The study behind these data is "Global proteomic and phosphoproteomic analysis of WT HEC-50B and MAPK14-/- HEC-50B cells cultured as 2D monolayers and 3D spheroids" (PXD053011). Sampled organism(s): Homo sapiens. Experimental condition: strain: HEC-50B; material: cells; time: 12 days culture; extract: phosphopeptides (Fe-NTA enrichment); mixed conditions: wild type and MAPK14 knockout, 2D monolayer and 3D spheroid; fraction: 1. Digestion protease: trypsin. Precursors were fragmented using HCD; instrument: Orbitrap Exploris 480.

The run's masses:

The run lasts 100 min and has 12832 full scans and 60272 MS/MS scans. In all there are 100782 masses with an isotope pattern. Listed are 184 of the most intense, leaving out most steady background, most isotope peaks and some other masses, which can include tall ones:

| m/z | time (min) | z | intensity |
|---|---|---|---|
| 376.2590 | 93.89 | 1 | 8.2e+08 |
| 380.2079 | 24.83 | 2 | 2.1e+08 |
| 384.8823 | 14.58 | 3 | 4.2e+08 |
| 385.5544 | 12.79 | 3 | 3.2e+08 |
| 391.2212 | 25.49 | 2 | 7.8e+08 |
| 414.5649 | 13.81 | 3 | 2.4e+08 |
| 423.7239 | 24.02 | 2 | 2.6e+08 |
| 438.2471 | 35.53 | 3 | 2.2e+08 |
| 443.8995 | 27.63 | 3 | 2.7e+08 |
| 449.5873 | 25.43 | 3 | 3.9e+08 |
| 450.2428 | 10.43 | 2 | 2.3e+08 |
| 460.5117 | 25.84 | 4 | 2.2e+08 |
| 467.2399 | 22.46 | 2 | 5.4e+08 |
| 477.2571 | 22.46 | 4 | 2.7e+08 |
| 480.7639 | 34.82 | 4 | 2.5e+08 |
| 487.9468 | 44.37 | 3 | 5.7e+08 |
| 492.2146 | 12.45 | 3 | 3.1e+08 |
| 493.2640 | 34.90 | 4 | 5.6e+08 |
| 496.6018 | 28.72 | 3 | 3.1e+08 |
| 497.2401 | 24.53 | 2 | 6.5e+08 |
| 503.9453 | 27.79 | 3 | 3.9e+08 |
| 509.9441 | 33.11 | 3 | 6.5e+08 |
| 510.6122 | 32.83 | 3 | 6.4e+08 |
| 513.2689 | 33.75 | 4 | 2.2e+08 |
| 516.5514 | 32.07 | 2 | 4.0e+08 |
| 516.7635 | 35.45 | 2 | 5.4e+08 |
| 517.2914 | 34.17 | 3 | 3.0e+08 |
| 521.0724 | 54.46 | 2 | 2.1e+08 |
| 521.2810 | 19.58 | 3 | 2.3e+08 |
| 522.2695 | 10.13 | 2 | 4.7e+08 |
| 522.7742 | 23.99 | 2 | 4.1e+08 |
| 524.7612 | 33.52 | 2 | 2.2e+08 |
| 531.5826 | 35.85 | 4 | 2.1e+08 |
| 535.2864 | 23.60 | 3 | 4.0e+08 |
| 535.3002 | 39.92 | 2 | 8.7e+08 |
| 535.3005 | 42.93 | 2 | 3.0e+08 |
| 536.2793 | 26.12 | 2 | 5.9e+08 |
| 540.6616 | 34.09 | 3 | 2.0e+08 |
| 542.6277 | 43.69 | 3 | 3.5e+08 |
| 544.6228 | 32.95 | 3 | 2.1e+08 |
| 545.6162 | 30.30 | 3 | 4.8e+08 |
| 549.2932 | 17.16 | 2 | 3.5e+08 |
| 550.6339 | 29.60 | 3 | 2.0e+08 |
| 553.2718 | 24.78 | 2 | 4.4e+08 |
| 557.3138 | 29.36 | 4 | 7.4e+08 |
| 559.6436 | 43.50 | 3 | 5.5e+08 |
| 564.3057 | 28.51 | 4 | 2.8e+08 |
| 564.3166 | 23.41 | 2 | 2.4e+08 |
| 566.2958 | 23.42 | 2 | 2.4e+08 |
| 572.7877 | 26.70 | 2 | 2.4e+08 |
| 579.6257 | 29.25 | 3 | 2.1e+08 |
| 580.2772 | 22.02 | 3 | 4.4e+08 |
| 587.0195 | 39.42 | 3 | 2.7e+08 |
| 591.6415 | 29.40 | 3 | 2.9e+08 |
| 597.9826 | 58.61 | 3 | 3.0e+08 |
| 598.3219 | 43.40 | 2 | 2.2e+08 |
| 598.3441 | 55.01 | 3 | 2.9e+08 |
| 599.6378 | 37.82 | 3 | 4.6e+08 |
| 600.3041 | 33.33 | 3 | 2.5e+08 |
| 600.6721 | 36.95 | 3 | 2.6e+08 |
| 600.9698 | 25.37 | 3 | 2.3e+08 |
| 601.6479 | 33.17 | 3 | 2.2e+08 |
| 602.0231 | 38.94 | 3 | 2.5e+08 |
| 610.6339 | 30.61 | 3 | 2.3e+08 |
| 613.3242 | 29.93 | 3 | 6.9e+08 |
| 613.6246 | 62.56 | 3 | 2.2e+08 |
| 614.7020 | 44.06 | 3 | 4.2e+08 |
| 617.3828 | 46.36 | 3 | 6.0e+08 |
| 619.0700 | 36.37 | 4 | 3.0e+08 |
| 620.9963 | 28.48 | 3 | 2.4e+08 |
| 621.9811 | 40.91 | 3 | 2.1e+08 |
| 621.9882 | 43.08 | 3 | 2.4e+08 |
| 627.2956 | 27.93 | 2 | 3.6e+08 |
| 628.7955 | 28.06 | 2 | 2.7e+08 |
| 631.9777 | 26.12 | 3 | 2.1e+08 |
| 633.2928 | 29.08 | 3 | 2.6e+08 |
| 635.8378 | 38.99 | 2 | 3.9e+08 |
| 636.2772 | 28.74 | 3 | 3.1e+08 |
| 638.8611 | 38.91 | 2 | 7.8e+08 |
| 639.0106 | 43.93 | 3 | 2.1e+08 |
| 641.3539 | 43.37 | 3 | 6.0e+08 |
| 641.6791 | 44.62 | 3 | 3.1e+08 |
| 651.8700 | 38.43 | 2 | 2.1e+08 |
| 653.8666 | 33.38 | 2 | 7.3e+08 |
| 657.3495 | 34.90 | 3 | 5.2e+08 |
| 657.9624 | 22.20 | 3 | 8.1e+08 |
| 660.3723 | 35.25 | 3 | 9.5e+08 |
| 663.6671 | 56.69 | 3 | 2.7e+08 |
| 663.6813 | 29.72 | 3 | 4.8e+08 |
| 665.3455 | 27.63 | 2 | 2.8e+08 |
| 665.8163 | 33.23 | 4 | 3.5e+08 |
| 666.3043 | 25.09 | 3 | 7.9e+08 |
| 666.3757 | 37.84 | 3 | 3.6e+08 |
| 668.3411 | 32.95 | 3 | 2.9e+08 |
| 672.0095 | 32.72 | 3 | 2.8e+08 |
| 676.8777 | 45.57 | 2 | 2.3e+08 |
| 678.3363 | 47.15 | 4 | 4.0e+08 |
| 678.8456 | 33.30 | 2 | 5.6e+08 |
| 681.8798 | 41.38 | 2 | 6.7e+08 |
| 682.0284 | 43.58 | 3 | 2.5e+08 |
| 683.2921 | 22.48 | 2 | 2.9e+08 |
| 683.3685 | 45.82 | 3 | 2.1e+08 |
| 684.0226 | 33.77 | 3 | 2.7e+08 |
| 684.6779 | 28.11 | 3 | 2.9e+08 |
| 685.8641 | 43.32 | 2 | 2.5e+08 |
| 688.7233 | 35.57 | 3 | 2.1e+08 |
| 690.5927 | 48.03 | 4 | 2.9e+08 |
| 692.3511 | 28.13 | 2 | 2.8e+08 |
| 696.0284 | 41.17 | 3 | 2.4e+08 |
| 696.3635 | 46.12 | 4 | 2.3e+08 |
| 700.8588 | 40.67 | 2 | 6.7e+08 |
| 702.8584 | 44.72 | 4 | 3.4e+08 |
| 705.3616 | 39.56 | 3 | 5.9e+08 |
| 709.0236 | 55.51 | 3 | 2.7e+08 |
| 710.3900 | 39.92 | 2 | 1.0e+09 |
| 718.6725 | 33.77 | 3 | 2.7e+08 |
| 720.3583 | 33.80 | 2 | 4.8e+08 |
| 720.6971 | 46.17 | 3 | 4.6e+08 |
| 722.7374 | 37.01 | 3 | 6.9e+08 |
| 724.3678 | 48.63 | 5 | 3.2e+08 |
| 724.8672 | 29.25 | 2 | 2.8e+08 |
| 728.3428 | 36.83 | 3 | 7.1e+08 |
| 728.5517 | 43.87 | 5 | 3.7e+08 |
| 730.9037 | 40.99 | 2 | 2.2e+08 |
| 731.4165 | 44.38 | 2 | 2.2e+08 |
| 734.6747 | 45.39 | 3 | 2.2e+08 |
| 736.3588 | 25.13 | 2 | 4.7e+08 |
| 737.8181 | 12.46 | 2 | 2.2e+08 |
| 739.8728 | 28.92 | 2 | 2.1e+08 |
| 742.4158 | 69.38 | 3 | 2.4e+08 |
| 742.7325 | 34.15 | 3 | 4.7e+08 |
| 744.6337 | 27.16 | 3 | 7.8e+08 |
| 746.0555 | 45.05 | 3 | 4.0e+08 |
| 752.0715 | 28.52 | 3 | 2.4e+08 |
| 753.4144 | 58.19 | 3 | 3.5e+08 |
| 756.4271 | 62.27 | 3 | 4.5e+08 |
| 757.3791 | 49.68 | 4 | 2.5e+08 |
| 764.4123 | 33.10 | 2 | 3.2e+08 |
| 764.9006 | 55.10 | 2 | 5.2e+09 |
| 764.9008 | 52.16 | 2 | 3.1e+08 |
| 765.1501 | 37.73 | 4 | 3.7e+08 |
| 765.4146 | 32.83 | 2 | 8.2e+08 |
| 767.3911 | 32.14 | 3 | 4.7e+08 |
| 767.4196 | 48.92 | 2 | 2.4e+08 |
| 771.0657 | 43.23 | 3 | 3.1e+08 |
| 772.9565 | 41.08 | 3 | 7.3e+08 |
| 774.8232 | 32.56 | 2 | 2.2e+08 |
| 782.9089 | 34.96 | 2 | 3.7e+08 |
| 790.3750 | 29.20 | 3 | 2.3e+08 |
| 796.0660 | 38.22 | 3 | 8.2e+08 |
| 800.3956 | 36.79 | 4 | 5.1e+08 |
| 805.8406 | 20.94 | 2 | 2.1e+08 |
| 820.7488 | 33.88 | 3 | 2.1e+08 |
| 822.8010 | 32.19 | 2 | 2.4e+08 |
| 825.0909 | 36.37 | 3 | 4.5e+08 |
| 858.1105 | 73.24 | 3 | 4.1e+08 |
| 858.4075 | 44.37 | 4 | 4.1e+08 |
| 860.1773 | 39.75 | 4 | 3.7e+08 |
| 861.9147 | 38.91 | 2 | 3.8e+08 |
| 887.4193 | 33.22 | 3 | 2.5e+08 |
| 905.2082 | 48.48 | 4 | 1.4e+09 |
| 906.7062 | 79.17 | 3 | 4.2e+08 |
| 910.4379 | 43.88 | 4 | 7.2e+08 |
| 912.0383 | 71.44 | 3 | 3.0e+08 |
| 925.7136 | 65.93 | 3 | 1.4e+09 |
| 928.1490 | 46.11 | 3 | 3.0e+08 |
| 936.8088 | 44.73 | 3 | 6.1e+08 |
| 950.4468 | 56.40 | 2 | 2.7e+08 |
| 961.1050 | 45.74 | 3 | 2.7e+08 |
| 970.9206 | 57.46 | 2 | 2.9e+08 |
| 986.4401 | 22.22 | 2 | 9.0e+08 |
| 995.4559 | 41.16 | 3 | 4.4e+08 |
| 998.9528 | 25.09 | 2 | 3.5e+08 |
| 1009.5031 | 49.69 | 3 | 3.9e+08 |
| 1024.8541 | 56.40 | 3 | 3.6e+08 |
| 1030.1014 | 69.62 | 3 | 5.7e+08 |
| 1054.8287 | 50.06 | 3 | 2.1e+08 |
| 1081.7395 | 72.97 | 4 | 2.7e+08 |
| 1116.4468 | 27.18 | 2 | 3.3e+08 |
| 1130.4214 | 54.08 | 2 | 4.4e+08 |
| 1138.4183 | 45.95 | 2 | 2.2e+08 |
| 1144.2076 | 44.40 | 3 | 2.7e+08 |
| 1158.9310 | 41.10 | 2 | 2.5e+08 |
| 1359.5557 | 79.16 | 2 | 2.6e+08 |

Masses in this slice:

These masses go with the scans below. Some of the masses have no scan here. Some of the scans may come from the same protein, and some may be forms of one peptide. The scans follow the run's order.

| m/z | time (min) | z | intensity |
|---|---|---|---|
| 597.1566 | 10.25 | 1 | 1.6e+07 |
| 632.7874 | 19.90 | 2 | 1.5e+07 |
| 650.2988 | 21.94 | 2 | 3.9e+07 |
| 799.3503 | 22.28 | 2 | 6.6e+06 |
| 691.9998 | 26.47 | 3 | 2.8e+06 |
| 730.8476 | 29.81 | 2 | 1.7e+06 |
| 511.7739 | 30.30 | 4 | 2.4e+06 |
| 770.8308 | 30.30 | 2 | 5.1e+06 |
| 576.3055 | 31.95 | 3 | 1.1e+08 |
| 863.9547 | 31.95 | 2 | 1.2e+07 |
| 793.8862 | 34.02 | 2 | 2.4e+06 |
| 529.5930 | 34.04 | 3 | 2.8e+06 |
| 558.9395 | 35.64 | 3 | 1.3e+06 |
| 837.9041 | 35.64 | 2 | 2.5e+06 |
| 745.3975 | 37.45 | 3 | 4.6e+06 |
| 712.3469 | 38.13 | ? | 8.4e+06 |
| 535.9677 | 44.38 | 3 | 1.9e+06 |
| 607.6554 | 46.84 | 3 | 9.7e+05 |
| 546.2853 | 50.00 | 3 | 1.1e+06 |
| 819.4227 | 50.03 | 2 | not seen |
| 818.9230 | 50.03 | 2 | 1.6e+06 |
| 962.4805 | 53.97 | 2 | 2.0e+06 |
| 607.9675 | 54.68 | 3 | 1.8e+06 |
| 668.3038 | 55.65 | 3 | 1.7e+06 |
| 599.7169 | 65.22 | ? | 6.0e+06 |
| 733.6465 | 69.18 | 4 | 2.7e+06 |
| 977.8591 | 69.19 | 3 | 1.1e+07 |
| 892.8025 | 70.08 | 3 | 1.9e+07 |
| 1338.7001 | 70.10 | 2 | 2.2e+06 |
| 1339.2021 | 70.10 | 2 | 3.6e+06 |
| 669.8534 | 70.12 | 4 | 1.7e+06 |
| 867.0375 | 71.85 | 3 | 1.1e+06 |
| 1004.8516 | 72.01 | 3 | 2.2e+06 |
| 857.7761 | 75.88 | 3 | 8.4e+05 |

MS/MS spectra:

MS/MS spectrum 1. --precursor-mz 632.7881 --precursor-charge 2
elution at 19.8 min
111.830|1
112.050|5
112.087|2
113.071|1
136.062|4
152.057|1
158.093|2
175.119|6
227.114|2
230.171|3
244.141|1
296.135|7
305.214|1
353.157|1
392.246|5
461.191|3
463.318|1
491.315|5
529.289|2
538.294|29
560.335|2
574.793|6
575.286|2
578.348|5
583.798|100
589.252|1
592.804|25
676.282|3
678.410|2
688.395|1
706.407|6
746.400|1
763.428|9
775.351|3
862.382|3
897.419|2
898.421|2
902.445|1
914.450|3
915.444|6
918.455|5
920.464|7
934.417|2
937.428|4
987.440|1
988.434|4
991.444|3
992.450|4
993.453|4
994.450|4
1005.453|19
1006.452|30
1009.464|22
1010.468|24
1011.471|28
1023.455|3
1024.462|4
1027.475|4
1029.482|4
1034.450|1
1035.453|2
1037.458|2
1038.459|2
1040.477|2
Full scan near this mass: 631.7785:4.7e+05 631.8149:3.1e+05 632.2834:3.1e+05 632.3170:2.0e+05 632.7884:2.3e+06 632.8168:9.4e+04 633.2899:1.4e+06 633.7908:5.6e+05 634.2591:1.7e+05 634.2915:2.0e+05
Assignment: (+304.21)-SVSQGC(+57.02)S(+79.97)R - high
From: CLIP-associating protein 2 (CLASP2, O75122)
Ion assignments: y1 175.119, b1 392.246, b2 491.315, b3 578.348, b4 706.407, b5 763.428, y1-NH3 158.093, y2-H3PO4 244.141, y4-H3PO4 461.191, y5-H3PO4 589.252, y6-H3PO4 676.282, y7-H3PO4 775.351, b3-H2O 560.335, b4-H2O 688.395, b5-NH3 746.400, a2 463.318, a4 678.410, parent-H3PO4++ 583.798, imm R-NH3 112.087, cleaved tag 305.214

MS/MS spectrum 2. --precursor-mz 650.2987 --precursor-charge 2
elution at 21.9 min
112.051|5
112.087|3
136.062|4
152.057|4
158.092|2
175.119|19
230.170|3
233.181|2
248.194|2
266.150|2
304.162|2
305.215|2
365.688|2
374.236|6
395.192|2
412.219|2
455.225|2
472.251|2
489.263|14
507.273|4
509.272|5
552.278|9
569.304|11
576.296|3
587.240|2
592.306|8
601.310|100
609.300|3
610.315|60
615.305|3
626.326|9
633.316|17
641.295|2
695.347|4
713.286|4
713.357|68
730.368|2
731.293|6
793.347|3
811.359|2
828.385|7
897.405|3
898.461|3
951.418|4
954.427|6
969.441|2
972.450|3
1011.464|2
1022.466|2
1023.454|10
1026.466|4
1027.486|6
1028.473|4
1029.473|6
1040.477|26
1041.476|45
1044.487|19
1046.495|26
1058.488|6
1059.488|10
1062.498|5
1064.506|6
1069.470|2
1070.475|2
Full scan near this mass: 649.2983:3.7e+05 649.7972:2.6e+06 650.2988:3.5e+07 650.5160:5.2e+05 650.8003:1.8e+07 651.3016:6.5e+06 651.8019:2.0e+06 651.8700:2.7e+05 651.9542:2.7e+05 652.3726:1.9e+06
Assignment: (+304.21)-S(+79.97)DSGPPAER - very high
From: Rhotekin (RTKN, Q9BST9)
Ion assignments: y1 175.119, y2 304.162, y4 472.251, y5 569.304, y6 626.326, y7 713.357, y8 828.385, b2 587.240, b4 731.293, y1-NH3 158.092, y4-NH3 455.225, y5-NH3 552.278, y6-NH3 609.300, y7-H2O 695.347, y8-NH3 811.359, b2-H3PO4 489.263, b3-H3PO4 576.296, b4-H3PO4 633.316, b4-H2O 713.286, b5-H3PO4 730.368, b7-H3PO4 898.461, parent-H3PO4++ 601.310, parent-H2O++ 641.295, internal PPA 266.150, internal PPAE 395.192, imm R-NH3 112.087, cleaved tag 305.215

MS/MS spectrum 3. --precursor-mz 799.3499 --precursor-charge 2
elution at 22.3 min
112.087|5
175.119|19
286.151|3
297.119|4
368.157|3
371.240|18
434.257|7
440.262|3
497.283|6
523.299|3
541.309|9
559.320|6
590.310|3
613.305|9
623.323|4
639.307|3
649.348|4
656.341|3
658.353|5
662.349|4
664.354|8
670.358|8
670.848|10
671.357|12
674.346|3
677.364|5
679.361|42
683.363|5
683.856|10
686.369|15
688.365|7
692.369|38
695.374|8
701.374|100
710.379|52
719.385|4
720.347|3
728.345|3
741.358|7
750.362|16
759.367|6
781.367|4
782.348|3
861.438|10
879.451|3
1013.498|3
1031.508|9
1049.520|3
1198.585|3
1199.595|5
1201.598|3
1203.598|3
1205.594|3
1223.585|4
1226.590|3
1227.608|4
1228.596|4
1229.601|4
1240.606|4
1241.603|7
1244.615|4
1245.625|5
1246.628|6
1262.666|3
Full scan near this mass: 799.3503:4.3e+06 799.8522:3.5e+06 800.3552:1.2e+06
Assignment: (+304.21)-ES(+79.97)SRDTS(+79.97)PVR - low; else (+304.21)-ESS(+79.97)RDTS(+79.97)PVR - very low
The site of the modification is ambiguous.
From: CLIP-associating protein 2 (CLASP2, O75122)
Ion assignments, taking the likeliest candidate: y1 175.119, y3 371.240, b1 434.257, y4-H3PO4 440.262, y5-H3PO4 541.309, y6-H3PO4 656.341, b3-H3PO4 590.310, b5-H3PO4 861.438, parent-H3PO4++ 750.362, imm R-NH3 112.087

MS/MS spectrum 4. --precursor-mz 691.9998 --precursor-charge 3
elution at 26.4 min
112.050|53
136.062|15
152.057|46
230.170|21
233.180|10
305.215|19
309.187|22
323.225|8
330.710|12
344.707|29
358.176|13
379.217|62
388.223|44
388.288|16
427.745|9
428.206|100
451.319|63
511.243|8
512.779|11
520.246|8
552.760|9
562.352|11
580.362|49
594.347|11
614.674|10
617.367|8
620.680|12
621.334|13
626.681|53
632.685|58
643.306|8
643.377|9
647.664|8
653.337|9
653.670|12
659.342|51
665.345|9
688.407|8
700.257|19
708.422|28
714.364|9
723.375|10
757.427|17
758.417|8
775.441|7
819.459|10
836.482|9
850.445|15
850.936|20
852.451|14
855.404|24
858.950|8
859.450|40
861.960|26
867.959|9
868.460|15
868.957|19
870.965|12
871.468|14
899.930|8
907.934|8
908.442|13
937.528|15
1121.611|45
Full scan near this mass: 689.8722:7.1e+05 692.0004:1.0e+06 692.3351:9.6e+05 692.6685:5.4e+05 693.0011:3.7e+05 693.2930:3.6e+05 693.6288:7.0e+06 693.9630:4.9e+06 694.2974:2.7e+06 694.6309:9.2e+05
Assignment: (+304.21)-SRS(+79.97)AS(+79.97)PSTQQEK(+304.21) - low; else (+304.21)-S(+79.97)RSAS(+79.97)PSTQQEK(+304.21) - low
The site of the modification is ambiguous.
From: Protein AF-17 (MLLT6, P55198)
Ion assignments, taking the likeliest candidate: y1 451.319, y2 580.362, y3 708.422, y4 836.482, y5 937.528, y6++ 512.779, y7 1121.611, b3++ 358.176, y2-H2O 562.352, y4-NH3 819.459, b3-H3PO4 617.367, b3-H3PO4++ 309.187, b4-H3PO4 688.407, b4-H3PO4++ 344.707, b5-H3PO4 855.404, b5-H3PO4++ 428.206, b7-H3PO4++ 520.246, parent-H3PO4+++ 659.342, cleaved tag 305.215

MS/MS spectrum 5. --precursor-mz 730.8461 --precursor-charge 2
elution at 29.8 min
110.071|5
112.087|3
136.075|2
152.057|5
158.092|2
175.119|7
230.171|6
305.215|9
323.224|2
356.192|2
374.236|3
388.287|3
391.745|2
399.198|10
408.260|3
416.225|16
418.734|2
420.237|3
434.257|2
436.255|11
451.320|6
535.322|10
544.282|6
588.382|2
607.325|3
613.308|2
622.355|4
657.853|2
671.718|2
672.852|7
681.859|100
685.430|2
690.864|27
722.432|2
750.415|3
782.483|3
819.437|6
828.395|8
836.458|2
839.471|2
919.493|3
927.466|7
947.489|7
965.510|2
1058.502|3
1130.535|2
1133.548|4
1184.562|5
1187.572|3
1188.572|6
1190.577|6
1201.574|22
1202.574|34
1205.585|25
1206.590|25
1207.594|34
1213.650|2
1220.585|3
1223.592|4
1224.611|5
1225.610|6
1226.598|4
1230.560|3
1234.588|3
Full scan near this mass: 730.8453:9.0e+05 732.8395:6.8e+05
Assignment: (+304.21)-MVSQS(+79.97)QPGSR - very high
From: CLIP-associating protein 2 (CLASP2, O75122)
Ion assignments: y1 175.119, y4 416.225, y5 544.282, b1 436.255, b2 535.322, b3 622.355, b4 750.415, y1-NH3 158.092, y4-NH3 399.198, y6-H3PO4 613.308, y8-H3PO4 828.395, y9-H3PO4 927.466, b5-H3PO4 819.437, b6-H3PO4 947.489, a1 408.260, parent-H3PO4++ 681.859, imm R-NH3 112.087, cleaved tag 305.215

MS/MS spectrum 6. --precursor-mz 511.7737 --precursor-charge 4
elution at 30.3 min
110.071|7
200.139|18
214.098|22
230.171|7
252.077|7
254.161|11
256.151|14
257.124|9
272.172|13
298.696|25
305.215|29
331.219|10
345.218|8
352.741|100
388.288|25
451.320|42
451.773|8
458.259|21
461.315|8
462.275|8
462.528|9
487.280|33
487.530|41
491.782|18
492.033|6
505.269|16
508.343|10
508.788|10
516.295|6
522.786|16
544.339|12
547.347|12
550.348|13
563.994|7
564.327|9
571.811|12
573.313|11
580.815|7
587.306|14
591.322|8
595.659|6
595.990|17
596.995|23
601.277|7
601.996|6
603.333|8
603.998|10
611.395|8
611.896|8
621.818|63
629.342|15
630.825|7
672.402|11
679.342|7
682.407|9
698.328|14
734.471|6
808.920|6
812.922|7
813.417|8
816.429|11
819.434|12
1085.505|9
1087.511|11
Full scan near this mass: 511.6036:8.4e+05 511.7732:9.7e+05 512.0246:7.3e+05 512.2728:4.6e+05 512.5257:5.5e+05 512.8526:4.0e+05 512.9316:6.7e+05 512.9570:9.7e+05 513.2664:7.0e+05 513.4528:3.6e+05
Assignment: unknown

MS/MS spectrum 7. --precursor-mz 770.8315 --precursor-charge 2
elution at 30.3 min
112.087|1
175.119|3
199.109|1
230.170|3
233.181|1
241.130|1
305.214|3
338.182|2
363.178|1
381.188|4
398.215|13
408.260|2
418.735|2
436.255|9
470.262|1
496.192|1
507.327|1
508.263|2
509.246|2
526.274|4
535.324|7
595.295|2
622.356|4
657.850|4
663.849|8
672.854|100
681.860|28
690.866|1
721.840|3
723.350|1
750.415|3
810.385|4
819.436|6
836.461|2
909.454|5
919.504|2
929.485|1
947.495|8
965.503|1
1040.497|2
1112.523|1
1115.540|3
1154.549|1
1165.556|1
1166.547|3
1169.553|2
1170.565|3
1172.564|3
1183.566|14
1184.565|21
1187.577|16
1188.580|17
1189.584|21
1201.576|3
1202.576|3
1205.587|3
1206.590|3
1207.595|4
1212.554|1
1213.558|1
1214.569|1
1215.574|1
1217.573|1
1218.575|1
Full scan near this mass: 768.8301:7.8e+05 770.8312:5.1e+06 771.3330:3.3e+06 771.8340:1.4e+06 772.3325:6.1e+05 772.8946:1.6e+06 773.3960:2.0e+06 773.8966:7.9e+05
Against scan 5, the neutral mass is about 79.97 Da heavier. Recurring here: that scan's b1, b2, b3, b4 and y1. Shifted by that mass: that scan's y4 to 496.192.
Assignment: (+304.21)-MVSQS(+79.97)QPGS(+79.97)R - very high
From: CLIP-associating protein 2 (CLASP2, O75122)
Ion assignments: y1 175.119, y4 496.192, b1 436.255, b2 535.324, b3 622.356, b4 750.415, y4-H3PO4 398.215, y5-H3PO4 526.274, b5-H3PO4 819.436, b6-H3PO4 947.495, a1 408.260, a2 507.327, parent-H3PO4++ 721.840, imm R-NH3 112.087, cleaved tag 305.214

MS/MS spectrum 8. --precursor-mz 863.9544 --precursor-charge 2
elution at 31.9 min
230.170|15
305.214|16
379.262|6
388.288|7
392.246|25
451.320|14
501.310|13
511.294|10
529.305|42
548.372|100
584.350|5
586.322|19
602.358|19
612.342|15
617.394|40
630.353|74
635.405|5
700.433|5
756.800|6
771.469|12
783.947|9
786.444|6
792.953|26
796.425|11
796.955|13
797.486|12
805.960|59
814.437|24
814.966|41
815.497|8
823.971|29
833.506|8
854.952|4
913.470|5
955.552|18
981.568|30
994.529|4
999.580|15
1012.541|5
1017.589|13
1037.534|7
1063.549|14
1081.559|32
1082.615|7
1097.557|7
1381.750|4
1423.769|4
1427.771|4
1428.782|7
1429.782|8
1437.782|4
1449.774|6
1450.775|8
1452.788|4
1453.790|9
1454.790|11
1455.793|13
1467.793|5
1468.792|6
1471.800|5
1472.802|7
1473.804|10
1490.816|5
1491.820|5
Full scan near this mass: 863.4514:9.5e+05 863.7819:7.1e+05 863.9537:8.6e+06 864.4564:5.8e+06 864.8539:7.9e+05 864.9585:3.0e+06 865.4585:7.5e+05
Assignment: (+304.21)-SHTPSPTS(+79.97)PK(+304.21) - high; else (+304.21)-SHTPSPT(+79.97)SPK(+304.21) - very low
The site of the modification is ambiguous.
From: Adenylyl cyclase-associated protein 2 (CAP2, P40123)
Ion assignments, taking the likeliest candidate: y1 451.320, y2 548.372, y5 913.470, y7 1097.557, b1 392.246, b2 529.305, b3 630.353, b5 814.437, b7 1012.541, y3-H3PO4 617.394, y5-H3PO4 815.497, y7-H3PO4 999.580, b2-H2O 511.294, b3-H2O 612.342, b5-H2O 796.425, b7-H2O 994.529, b8-H3PO4 1081.559, a2 501.310, a3 602.358, a5 786.444, parent-H3PO4++ 814.966, parent-H2O++ 854.952, cleaved tag 305.214

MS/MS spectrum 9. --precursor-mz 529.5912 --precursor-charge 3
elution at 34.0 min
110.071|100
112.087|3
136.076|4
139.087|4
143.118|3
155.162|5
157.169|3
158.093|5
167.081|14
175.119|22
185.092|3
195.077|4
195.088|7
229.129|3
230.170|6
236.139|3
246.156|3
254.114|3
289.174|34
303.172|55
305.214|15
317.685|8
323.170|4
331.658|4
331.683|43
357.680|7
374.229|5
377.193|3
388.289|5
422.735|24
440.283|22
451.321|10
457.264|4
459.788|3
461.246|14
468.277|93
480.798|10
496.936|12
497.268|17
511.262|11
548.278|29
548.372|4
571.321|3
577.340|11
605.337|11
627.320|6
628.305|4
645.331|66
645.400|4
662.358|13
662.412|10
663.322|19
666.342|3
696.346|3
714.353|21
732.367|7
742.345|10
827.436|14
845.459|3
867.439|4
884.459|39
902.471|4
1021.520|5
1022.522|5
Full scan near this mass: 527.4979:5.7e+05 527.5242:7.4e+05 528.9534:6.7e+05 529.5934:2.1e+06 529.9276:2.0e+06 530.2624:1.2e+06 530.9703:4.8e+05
Assignment: (+304.21)-YHGLS(+79.97)PSSQAR - very high
From: ATP-dependent DNA helicase Q4 (RECQL4, O94761)
Ion assignments: y1 175.119, y2 246.156, y4 461.246, y5 548.278, y6 645.331, y6++ 323.170, b1 468.277, b2 605.337, b2++ 303.172, b3 662.358, b3++ 331.683, y1-NH3 158.093, y2-NH3 229.129, y6-H2O 627.320, y6-NH3 628.305, y7-H3PO4 714.353, y7-H3PO4++ 357.680, y8-H3PO4 827.436, y9-H3PO4 884.459, y10-H3PO4 1021.520, y10-H3PO4++ 511.262, b5-H3PO4++ 422.735, a1 440.283, a2 577.340, parent-H3PO4+++ 496.936, internal PS-H2O 167.081, internal PS 185.092, internal HG 195.088, imm H 110.071, imm R-NH3 112.087, imm Y 136.076, cleaved tag 305.214, parent-H3PO4+++ M+1 497.268, y10-H3PO4 M+1 1022.522

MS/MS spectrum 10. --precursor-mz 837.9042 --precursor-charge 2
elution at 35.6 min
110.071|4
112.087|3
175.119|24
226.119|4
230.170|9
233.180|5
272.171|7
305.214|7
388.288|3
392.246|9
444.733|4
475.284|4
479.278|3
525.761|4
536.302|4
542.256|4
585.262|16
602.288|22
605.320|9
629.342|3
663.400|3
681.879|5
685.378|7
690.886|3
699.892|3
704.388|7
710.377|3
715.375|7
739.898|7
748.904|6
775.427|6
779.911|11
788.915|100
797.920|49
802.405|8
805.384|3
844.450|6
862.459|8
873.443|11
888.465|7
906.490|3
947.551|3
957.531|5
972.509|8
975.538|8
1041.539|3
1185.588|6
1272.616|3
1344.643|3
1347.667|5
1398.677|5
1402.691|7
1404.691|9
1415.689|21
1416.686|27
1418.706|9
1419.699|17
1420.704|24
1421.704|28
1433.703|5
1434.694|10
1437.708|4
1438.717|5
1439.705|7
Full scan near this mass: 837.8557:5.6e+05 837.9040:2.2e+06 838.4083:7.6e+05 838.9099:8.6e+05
Assignment: (+304.21)-SSGS(+79.97)VASLPQSDR - very high
From: CLIP-associating protein 2 (CLASP2, O75122)
Ion assignments: y1 175.119, y5 602.288, y6 715.375, y7 802.405, y8 873.443, y9 972.509, b1 392.246, b2 479.278, b3 536.302, y5-NH3 585.262, y10-H3PO4 1041.539, y12-H3PO4 1185.588, b4-H3PO4 605.320, b5-H3PO4 704.388, b6-H3PO4 775.427, b7-H3PO4 862.459, b8-H3PO4 975.538, parent-H3PO4++ 788.915, internal PQ 226.119, imm R-NH3 112.087, cleaved tag 305.214

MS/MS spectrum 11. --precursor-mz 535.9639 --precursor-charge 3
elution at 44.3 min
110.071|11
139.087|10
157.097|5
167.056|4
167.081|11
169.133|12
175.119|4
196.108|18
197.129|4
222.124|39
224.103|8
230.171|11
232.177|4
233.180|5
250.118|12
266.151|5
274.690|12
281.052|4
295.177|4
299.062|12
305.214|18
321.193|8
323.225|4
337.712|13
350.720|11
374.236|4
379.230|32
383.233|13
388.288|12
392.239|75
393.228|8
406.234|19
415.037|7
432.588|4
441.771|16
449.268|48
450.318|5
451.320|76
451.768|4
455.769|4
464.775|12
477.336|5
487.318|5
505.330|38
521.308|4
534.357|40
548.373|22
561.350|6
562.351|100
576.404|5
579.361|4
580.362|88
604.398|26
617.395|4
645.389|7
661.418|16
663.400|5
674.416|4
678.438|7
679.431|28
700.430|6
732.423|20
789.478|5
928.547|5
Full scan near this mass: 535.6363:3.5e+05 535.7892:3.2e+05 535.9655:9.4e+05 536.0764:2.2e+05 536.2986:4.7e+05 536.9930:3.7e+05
Assignment: (+304.21)-SGITS(+79.97)PVEK(+304.21) - very high
From: Histone-lysine N-methyltransferase 2D (KMT2D, O14686)
Ion assignments: y1 451.320, y2 580.362, y3 679.431, b2 449.268, b3 562.351, b4 663.400, y3-H2O 661.418, b4-H2O 645.389, b5-H3PO4 732.423, b7-H3PO4 928.547, a3 534.357, internal PV-CO 169.133, internal PV 197.129, cleaved tag 305.214

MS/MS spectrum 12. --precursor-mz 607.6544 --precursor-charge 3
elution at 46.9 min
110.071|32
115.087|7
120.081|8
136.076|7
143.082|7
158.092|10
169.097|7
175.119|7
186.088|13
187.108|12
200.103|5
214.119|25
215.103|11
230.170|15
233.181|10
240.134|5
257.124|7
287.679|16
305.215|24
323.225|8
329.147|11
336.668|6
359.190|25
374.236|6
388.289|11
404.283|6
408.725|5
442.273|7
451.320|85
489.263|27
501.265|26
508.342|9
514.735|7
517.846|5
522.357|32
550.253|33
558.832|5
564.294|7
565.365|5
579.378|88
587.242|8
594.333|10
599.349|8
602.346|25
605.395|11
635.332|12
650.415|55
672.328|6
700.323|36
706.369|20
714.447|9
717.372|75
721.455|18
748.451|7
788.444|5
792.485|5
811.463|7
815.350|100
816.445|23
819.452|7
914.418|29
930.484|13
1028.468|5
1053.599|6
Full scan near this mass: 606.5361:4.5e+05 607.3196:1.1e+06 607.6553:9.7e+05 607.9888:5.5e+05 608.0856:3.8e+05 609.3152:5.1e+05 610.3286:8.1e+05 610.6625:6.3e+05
Assignment: (+304.21)-S(+79.97)DIDVNAAAGAK(+304.21) isolated at M+1 - very high
From: CLIP-associating protein 2 (CLASP2, O75122)
Ion assignments: y1 451.320, y2 522.357, y3 579.378, y4 650.415, y5 721.455, y6 792.485, b2 587.242, b3 700.323, b4 815.350, b5 914.418, b6 1028.468, b2-H3PO4 489.263, b3-H3PO4 602.346, b4-H3PO4 717.372, b5-H3PO4 816.445, b6-H3PO4 930.484, a3 672.328, internal AA-CO 115.087, internal AA 143.082, internal NA-CO 158.092, internal NA 186.088, internal DV-CO 187.108, internal AAG 200.103, internal VN 214.119, internal DV 215.103, internal NAA 257.124, internal DVN 329.147, cleaved tag 305.215

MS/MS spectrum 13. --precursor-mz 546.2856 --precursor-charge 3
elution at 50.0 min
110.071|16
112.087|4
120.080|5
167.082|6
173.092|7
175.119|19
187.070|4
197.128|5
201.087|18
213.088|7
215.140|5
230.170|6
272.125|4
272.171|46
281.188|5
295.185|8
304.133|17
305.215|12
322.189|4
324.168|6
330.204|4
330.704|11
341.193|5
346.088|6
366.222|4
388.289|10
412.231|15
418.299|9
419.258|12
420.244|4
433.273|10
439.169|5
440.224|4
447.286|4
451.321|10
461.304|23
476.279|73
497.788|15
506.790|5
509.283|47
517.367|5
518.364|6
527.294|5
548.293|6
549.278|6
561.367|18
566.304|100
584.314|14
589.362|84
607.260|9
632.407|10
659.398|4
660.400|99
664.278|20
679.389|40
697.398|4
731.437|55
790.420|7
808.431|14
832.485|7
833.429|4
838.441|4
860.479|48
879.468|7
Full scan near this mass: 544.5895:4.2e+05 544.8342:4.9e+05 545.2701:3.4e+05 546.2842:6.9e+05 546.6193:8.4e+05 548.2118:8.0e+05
Assignment: (+304.21)-NGLAAELGPAS(+79.97)PR - very high
From: Sphingosine-1-phosphate phosphatase 1 (SGPP1, Q9BX95)
Ion assignments: y1 175.119, y2 272.171, y3 439.169, y5 607.260, y5++ 304.133, y6 664.278, b1 419.258, b2 476.279, b3 589.362, b4 660.400, b5 731.437, b6 860.479, y3-H3PO4 341.193, y4-H3PO4 412.231, y5-H3PO4 509.283, y6-H3PO4 566.304, y7-H3PO4 679.389, y8-H3PO4 808.431, y9-H3PO4 879.468, a3 561.367, a4 632.407, a6 832.485, internal AE-CO 173.092, internal AE 201.087, internal AAE 272.125, imm R-NH3 112.087, cleaved tag 305.215

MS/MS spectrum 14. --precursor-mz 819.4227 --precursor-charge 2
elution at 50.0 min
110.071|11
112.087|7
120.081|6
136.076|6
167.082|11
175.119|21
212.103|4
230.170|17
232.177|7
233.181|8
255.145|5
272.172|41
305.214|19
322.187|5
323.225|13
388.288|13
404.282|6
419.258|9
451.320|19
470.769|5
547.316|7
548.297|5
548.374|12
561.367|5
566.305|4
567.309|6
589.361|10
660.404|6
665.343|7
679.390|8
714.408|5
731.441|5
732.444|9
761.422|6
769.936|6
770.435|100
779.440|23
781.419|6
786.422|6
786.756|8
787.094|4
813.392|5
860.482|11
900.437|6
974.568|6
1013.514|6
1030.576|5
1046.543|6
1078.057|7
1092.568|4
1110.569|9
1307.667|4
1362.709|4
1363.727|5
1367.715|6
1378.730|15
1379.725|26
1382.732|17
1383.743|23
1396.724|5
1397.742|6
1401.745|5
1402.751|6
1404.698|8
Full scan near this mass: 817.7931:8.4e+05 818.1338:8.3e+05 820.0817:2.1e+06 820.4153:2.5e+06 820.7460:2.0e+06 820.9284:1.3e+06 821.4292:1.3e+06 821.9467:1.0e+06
Assignment: (+304.21)-NGLAAELGPAS(+79.97)PR isolated at M+1 - very high
From: Sphingosine-1-phosphate phosphatase 1 (SGPP1, Q9BX95)
Ion assignments: y1 175.119, y2 272.172, b1 419.258, b3 589.361, b4 660.404, b5 731.441, b6 860.482, b8 1030.576, y2-NH3 255.145, y6-H3PO4 566.305, y7-H3PO4 679.390, b5-NH3 714.408, a3 561.367, parent-H3PO4++ 769.936, imm R-NH3 112.087, cleaved tag 305.214, y6-H3PO4 M+1 567.309, b5 M+1 732.444, parent-H3PO4++ M+1 770.435

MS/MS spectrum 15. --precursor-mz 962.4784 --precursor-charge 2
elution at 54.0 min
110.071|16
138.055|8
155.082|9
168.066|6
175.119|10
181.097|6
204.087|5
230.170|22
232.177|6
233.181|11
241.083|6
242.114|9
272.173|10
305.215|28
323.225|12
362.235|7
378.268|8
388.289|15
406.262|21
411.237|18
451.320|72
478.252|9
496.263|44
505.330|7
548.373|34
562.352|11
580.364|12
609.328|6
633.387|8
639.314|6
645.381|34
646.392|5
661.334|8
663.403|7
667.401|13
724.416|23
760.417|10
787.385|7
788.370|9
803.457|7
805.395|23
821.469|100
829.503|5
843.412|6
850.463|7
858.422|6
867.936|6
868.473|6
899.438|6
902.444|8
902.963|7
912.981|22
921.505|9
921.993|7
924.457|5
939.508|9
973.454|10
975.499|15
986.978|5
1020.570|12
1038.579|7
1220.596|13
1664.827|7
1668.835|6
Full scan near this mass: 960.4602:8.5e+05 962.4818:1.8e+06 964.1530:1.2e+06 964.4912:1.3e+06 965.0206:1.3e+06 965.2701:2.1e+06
Assignment: (+304.21)-TFS(+79.97)LDAVPPDHSPR isolated at M+1 - high
From: Rhotekin (RTKN, Q9BST9)
Ion assignments: y1 175.119, y2 272.173, y4 496.263, y7 805.395, y9 975.499, b1 406.262, y4-H2O 478.252, y7-H2O 787.385, y7-NH3 788.370, b5-H3PO4 850.463, b6-H3PO4 921.505, b7-H3PO4 1020.570, a1 378.268, parent-H3PO4++ 912.981, imm H 110.071, cleaved tag 305.215

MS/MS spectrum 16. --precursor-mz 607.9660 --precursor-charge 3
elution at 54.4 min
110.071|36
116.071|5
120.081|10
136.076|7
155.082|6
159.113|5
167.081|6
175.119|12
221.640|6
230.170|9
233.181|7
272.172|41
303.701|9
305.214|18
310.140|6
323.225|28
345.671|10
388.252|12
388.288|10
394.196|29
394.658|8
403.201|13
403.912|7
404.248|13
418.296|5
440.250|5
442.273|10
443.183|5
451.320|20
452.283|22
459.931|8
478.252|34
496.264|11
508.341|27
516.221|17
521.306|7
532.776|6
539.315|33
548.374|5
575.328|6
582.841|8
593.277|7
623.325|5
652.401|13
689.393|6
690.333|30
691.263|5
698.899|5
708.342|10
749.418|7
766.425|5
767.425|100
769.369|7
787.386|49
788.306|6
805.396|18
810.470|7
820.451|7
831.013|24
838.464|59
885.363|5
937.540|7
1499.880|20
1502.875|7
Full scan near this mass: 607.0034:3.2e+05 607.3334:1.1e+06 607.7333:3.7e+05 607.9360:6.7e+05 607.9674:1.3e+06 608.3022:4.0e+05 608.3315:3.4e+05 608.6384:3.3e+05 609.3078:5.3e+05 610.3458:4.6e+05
Assignment: (+304.21)-FSLDAVPPDHS(+79.97)PR - very high
From: Rhotekin (RTKN, Q9BST9)
Ion assignments: y1 175.119, y2 272.172, y5 691.263, y6 788.306, y6++ 394.658, y7 885.363, y7++ 443.183, b1 452.283, b2 539.315, b3 652.401, b4 767.425, b5 838.464, b6 937.540, y4-H3PO4 478.252, y5-H3PO4 593.277, y6-H3PO4 690.333, y6-H3PO4++ 345.671, y7-H3PO4 787.386, y7-H3PO4++ 394.196, b2-H2O 521.306, b4-H2O 749.418, b5-H2O 820.451, a5 810.470, internal PPD 310.140, imm H 110.071, imm F 120.081, cleaved tag 305.214

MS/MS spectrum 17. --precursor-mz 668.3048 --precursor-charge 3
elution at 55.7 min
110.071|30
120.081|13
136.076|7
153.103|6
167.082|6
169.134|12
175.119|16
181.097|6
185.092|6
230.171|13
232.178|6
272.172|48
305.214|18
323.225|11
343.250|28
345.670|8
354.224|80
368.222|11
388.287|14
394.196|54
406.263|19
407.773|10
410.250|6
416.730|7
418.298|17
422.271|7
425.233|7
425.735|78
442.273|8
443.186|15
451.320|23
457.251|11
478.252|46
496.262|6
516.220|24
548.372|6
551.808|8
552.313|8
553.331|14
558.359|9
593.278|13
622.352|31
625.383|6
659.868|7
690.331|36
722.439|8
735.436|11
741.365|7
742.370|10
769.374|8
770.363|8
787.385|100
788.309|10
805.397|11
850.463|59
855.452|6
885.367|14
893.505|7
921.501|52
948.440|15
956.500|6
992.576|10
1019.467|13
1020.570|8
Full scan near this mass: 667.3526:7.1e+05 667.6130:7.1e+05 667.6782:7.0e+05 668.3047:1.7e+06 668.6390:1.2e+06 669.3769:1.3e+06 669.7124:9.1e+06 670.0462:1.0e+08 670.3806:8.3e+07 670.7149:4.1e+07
Relative to scan 16, the neutral mass is about 181.02 Da heavier. Shared peaks include that scan's y1, y2, y6, y7 and y7++. Moved by the same mass: scan 16's b4 to 948.440 (b5 here).
Assignment: (+304.21)-TFS(+79.97)LDAVPPDHS(+79.97)PR - very high
From: Rhotekin (RTKN, Q9BST9)
Ion assignments: y1 175.119, y2 272.172, y6 788.309, y7 885.367, y7++ 443.186, b1 406.263, b2 553.331, b5 948.440, y4-H3PO4 478.252, y5-H3PO4 593.278, y6-H3PO4 690.331, y6-H3PO4++ 345.670, y7-H3PO4 787.385, y7-H3PO4++ 394.196, b3-H3PO4 622.352, b4-H3PO4 735.436, b5-H3PO4 850.463, b6-H3PO4 921.501, b7-H3PO4 1020.570, imm H 110.071, imm F 120.081, cleaved tag 305.214

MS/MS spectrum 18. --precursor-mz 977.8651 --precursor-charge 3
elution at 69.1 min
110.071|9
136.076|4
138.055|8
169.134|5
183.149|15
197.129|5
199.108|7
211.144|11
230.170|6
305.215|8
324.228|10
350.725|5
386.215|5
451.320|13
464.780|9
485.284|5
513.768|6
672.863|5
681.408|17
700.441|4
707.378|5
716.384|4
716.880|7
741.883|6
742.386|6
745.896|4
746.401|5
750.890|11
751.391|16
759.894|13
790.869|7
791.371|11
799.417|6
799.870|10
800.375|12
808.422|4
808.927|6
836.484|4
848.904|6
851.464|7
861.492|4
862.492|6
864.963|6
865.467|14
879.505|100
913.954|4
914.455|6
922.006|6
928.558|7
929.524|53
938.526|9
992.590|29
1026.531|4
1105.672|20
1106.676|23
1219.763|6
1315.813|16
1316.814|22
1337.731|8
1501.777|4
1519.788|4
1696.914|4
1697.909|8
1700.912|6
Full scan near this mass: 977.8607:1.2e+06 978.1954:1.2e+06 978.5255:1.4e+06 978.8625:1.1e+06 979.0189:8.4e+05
Assignment: (+304.21)-VRAS(+79.97)LDSAGGSGSSPILLPTPVVGGPR - high
From: Rhotekin (RTKN, Q9BST9)
Ion assignments: y4 386.215, y5 485.284, y7 681.408, y9 879.505, y10 992.590, y11 1105.672, y13 1315.813, b6 1026.531, b6++ 513.768, b16++ 913.954, y9-H2O 861.492, b4-H3PO4 700.441, b4-H3PO4++ 350.725, b6-H3PO4 928.558, b6-H3PO4++ 464.780, b12-H3PO4++ 672.863, b13-H3PO4++ 716.384, b14-H3PO4++ 759.894, b14-H2O++ 799.870, b14-NH3++ 800.375, b15-H3PO4++ 808.422, b15-NH3++ 848.904, b16-H3PO4++ 864.963, internal PV-CO 169.134, internal PI-CO 183.149, internal PV 197.129, internal PT 199.108, internal PI 211.144, internal PIL 324.228, cleaved tag 305.215, b13-H3PO4++ M+1 716.880, b15-H3PO4++ M+1 808.927, b16++ M+1 914.455, y11 M+1 1106.676, y13 M+1 1316.814

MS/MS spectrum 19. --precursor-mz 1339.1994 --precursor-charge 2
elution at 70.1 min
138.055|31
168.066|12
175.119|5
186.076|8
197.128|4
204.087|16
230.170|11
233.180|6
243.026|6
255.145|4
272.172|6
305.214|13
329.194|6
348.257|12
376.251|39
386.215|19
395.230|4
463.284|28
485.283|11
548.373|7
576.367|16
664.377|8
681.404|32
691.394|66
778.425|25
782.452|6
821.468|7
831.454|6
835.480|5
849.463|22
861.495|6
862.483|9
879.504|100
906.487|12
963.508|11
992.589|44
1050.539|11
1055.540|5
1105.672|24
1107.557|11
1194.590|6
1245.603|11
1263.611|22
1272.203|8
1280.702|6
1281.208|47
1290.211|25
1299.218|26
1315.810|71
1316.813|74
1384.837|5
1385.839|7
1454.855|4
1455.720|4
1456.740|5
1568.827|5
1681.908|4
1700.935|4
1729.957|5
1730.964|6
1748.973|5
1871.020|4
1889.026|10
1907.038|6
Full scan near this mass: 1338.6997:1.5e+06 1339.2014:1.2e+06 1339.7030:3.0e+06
Assignment: (+304.21)-ASLDSAGGSGSS(+79.97)PILLPTPVVGGPR isolated at M+1 - very high
From: Rhotekin (RTKN, Q9BST9)
Ion assignments: y1 175.119, y2 272.172, y3 329.194, y4 386.215, y5 485.283, y7 681.404, y8 782.452, y9 879.504, y10 992.589, y11 1105.672, y13 1315.810, b1 376.251, b2 463.284, b3 576.367, b4 691.394, b5 778.425, b6 849.463, b7 906.487, b8 963.508, b9 1050.539, b10 1107.557, b11 1194.590, y2-NH3 255.145, y7-NH3 664.377, y9-H2O 861.495, y9-NH3 862.483, y14-H3PO4 1384.837, y19-H3PO4 1729.957, b6-H2O 831.454, b12-H3PO4 1263.611, a1 348.257, a3 548.373, a6 821.468, internal PV 197.128, internal PTPV 395.230, cleaved tag 305.214, y13 M+1 1316.813, y14-H3PO4 M+1 1385.839, y19-H3PO4 M+1 1730.964

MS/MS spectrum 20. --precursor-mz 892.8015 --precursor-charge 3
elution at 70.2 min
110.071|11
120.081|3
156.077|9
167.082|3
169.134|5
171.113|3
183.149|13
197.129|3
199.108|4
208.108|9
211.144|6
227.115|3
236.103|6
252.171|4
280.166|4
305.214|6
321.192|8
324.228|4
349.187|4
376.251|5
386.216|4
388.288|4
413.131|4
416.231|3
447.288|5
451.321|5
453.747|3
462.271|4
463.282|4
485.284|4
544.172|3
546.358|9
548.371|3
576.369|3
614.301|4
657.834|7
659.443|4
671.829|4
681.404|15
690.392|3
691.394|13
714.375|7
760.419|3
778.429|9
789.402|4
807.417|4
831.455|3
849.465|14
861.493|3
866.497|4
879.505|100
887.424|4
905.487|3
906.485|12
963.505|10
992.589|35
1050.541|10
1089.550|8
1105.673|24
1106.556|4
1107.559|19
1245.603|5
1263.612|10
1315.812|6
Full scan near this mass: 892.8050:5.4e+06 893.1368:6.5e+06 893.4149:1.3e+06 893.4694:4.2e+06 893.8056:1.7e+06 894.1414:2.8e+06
Relative to scan 18, this peptide measures about 255.19 Da lighter. Recurring here: that scan's y4, y5, y7, y9, y10, y11 and y13.
Assignment: (+304.21)-ASLDSAGGSGSS(+79.97)PILLPTPVVGGPR - high; else (+304.21)-ASLDSAGGSGS(+79.97)SPILLPTPVVGGPR - very low
The site of the modification is ambiguous.
From: Rhotekin (RTKN, Q9BST9)
Ion assignments, taking the likeliest candidate: y4 386.216, y5 485.284, y7 681.404, y9 879.505, y10 992.589, y11 1105.673, y13 1315.812, b1 376.251, b2 463.282, b3 576.369, b4 691.394, b5 778.429, b6 849.465, b7 906.485, b8 963.505, b9 1050.541, b10 1107.559, y9-H2O 861.493, b5-H2O 760.419, b6-H2O 831.455, b10-H2O 1089.550, b12-H3PO4 1263.612, a3 548.371, internal PV-CO 169.134, internal PT-CO 171.113, internal PI-CO 183.149, internal PV 197.129, internal PT 199.108, internal PI 211.144, internal PIL 324.228, cleaved tag 305.214

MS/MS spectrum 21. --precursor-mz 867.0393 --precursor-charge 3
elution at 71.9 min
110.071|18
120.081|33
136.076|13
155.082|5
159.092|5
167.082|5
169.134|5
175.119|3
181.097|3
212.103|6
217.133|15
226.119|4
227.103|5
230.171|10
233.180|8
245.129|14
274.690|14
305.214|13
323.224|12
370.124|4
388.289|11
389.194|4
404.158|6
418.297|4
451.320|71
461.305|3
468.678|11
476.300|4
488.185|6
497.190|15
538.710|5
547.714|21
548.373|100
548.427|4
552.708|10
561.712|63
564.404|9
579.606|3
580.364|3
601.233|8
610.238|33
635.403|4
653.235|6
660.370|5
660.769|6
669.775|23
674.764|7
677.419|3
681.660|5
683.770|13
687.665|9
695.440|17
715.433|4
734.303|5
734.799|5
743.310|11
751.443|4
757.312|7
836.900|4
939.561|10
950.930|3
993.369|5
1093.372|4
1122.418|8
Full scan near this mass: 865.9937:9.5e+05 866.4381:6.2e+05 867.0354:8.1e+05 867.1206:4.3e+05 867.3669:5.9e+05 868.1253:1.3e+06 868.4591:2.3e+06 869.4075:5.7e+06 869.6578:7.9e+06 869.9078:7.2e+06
Assignment: no peptide assigned

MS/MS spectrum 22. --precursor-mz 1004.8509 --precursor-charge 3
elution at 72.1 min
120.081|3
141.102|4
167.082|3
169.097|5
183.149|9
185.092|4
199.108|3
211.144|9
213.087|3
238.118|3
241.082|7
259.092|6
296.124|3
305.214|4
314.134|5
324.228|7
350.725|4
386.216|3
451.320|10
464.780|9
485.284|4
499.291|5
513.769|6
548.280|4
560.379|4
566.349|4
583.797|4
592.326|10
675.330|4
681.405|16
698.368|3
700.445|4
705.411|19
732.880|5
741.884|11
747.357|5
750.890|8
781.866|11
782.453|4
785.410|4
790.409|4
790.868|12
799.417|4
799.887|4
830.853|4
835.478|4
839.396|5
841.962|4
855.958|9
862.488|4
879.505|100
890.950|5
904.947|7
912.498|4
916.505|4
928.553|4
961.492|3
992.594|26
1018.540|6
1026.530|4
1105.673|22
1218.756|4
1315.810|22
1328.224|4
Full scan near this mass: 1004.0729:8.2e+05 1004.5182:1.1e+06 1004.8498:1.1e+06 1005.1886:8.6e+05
Assignment: (+304.21)-VRAS(+79.97)LDS(+79.97)AGGSGSSPILLPTPVVGGPR isolated at M+1 - high; else (+304.21)-VRAS(+79.97)LDSAGGSGSS(+79.97)PILLPTPVVGGPR isolated at M+1 - very low
The site of the modification is ambiguous.
From: Rhotekin (RTKN, Q9BST9)
Ion assignments, taking the likeliest candidate: y4 386.216, y5 485.284, y7 681.405, y8 782.453, y9 879.505, y10 992.594, y11 1105.673, y12 1218.756, y13 1315.810, b2 560.379, b6 1026.530, b6++ 513.769, b4-H3PO4 700.445, b4-H3PO4++ 350.725, b6-H3PO4 928.553, b6-H3PO4++ 464.780, b7-H3PO4++ 548.280, b8-H3PO4++ 583.797, b16-H3PO4++ 904.947, b17-H3PO4++ 961.492, internal SP-H2O 167.082, internal PI-CO 183.149, internal SP 185.092, internal PT 199.108, internal PI 211.144, internal PIL 324.228, cleaved tag 305.214

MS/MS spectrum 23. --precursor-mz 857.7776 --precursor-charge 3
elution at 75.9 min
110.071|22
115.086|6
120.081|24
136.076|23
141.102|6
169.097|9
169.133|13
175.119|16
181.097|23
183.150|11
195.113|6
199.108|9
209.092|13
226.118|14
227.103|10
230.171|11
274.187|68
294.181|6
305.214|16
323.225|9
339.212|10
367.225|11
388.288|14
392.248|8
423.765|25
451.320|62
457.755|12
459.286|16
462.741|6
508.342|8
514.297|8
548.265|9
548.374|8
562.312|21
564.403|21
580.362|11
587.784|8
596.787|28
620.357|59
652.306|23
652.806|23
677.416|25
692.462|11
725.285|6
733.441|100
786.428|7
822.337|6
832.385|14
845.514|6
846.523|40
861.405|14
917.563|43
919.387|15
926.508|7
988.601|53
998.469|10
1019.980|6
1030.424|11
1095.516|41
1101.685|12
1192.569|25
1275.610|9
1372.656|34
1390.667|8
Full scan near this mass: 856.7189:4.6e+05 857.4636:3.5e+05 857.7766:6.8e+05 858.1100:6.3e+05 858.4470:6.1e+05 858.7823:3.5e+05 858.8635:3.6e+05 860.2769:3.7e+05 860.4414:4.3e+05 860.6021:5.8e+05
Assignment: (+304.21)-SLDLLAALPT(+79.97)PPHNQTEDVR - very high
From: Histone-lysine N-methyltransferase 2D (KMT2D, O14686)
Ion assignments: y1 175.119, y2 274.187, y3++ 195.113, y7 861.405, y8 998.469, y9 1095.516, y9++ 548.265, y10 1192.569, y10++ 596.787, b1 392.248, b3 620.357, b4 733.441, b5 846.523, b6 917.563, b7 988.601, b8 1101.685, y10-H2O++ 587.784, y11-H3PO4 1275.610, y12-H3PO4 1372.656, imm H 110.071, cleaved tag 305.214

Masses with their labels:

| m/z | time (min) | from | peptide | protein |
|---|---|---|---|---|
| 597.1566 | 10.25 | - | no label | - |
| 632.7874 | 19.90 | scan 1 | (+304.21)-SVSQGC(+57.02)S(+79.97)R | CLASP2 |
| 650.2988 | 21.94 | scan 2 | (+304.21)-S(+79.97)DSGPPAER | RTKN |
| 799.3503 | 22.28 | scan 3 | (+304.21)-ES(+79.97)SRDTS(+79.97)PVR (site uncertain) | CLASP2 |
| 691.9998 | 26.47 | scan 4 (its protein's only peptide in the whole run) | (+304.21)-SRS(+79.97)AS(+79.97)PSTQQEK(+304.21) (site uncertain) | MLLT6 (rests on one peptide) |
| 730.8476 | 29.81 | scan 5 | (+304.21)-MVSQS(+79.97)QPGSR | CLASP2 |
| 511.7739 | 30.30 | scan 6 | no label | - |
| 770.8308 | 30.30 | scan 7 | (+304.21)-MVSQS(+79.97)QPGS(+79.97)R | CLASP2 |
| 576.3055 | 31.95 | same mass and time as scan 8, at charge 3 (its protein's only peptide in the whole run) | (+304.21)-SHTPSPTS(+79.97)PK(+304.21) (site uncertain) | CAP2 (rests on one peptide) |
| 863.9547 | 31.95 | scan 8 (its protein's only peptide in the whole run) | (+304.21)-SHTPSPTS(+79.97)PK(+304.21) (site uncertain) | CAP2 (rests on one peptide) |
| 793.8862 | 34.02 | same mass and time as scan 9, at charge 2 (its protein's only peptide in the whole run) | (+304.21)-YHGLS(+79.97)PSSQAR | RECQL4 (rests on one peptide) |
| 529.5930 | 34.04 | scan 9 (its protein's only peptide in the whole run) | (+304.21)-YHGLS(+79.97)PSSQAR | RECQL4 (rests on one peptide) |
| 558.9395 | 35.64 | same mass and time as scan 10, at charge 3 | (+304.21)-SSGS(+79.97)VASLPQSDR | CLASP2 |
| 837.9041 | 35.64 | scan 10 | (+304.21)-SSGS(+79.97)VASLPQSDR | CLASP2 |
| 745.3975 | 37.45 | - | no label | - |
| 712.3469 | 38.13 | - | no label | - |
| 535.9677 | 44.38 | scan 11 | (+304.21)-SGITS(+79.97)PVEK(+304.21) | KMT2D |
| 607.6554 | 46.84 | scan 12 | (+304.21)-S(+79.97)DIDVNAAAGAK(+304.21) isolated at M+1 | CLASP2 |
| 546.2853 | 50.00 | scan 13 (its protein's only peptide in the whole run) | (+304.21)-NGLAAELGPAS(+79.97)PR | SGPP1 (rests on one peptide) |
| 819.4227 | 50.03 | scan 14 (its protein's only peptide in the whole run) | (+304.21)-NGLAAELGPAS(+79.97)PR isolated at M+1 | SGPP1 (rests on one peptide) |
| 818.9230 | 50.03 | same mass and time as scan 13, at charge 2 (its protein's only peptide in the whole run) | (+304.21)-NGLAAELGPAS(+79.97)PR | SGPP1 (rests on one peptide) |
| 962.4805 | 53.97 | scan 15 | (+304.21)-TFS(+79.97)LDAVPPDHSPR isolated at M+1 | RTKN |
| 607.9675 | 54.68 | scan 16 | (+304.21)-FSLDAVPPDHS(+79.97)PR | RTKN |
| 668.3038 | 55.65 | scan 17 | (+304.21)-TFS(+79.97)LDAVPPDHS(+79.97)PR | RTKN |
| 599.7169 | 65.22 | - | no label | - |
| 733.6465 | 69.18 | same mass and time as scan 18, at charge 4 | (+304.21)-VRAS(+79.97)LDSAGGSGSSPILLPTPVVGGPR | RTKN |
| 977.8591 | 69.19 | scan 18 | (+304.21)-VRAS(+79.97)LDSAGGSGSSPILLPTPVVGGPR | RTKN |
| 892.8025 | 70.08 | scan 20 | (+304.21)-ASLDSAGGSGSS(+79.97)PILLPTPVVGGPR (site uncertain) | RTKN |
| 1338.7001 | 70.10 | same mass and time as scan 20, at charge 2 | (+304.21)-ASLDSAGGSGSS(+79.97)PILLPTPVVGGPR (site uncertain) | RTKN |
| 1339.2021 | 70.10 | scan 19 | (+304.21)-ASLDSAGGSGSS(+79.97)PILLPTPVVGGPR isolated at M+1 | RTKN |
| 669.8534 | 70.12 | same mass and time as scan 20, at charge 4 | (+304.21)-ASLDSAGGSGSS(+79.97)PILLPTPVVGGPR (site uncertain) | RTKN |
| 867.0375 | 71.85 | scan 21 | no label | - |
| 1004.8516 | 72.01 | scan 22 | (+304.21)-VRAS(+79.97)LDS(+79.97)AGGSGSSPILLPTPVVGGPR isolated at M+1 (site uncertain) | RTKN |
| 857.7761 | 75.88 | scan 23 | (+304.21)-SLDLLAALPT(+79.97)PPHNQTEDVR | KMT2D |

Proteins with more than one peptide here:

- Scans 1, 3, 5, 7, 10 and 12: 5 peptides of CLIP-associating protein 2 (CLASP2, O75122). These scans cover residues 310-322, 370-381, 451-460, 523-530 and 535-544 of its 1294 residues.
- Scans 2, 15, 16, 17, 18, 19, 20 and 22: 5 peptides of Rhotekin (RTKN, Q9BST9). These scans cover residues 106-114, 229-255 and 518-531 of its 563 residues.
- Scans 11 and 23: 2 peptides of Histone-lysine N-methyltransferase 2D (KMT2D, O14686). These scans cover residues 2636-2644 and 4673-4692 of its 5537 residues.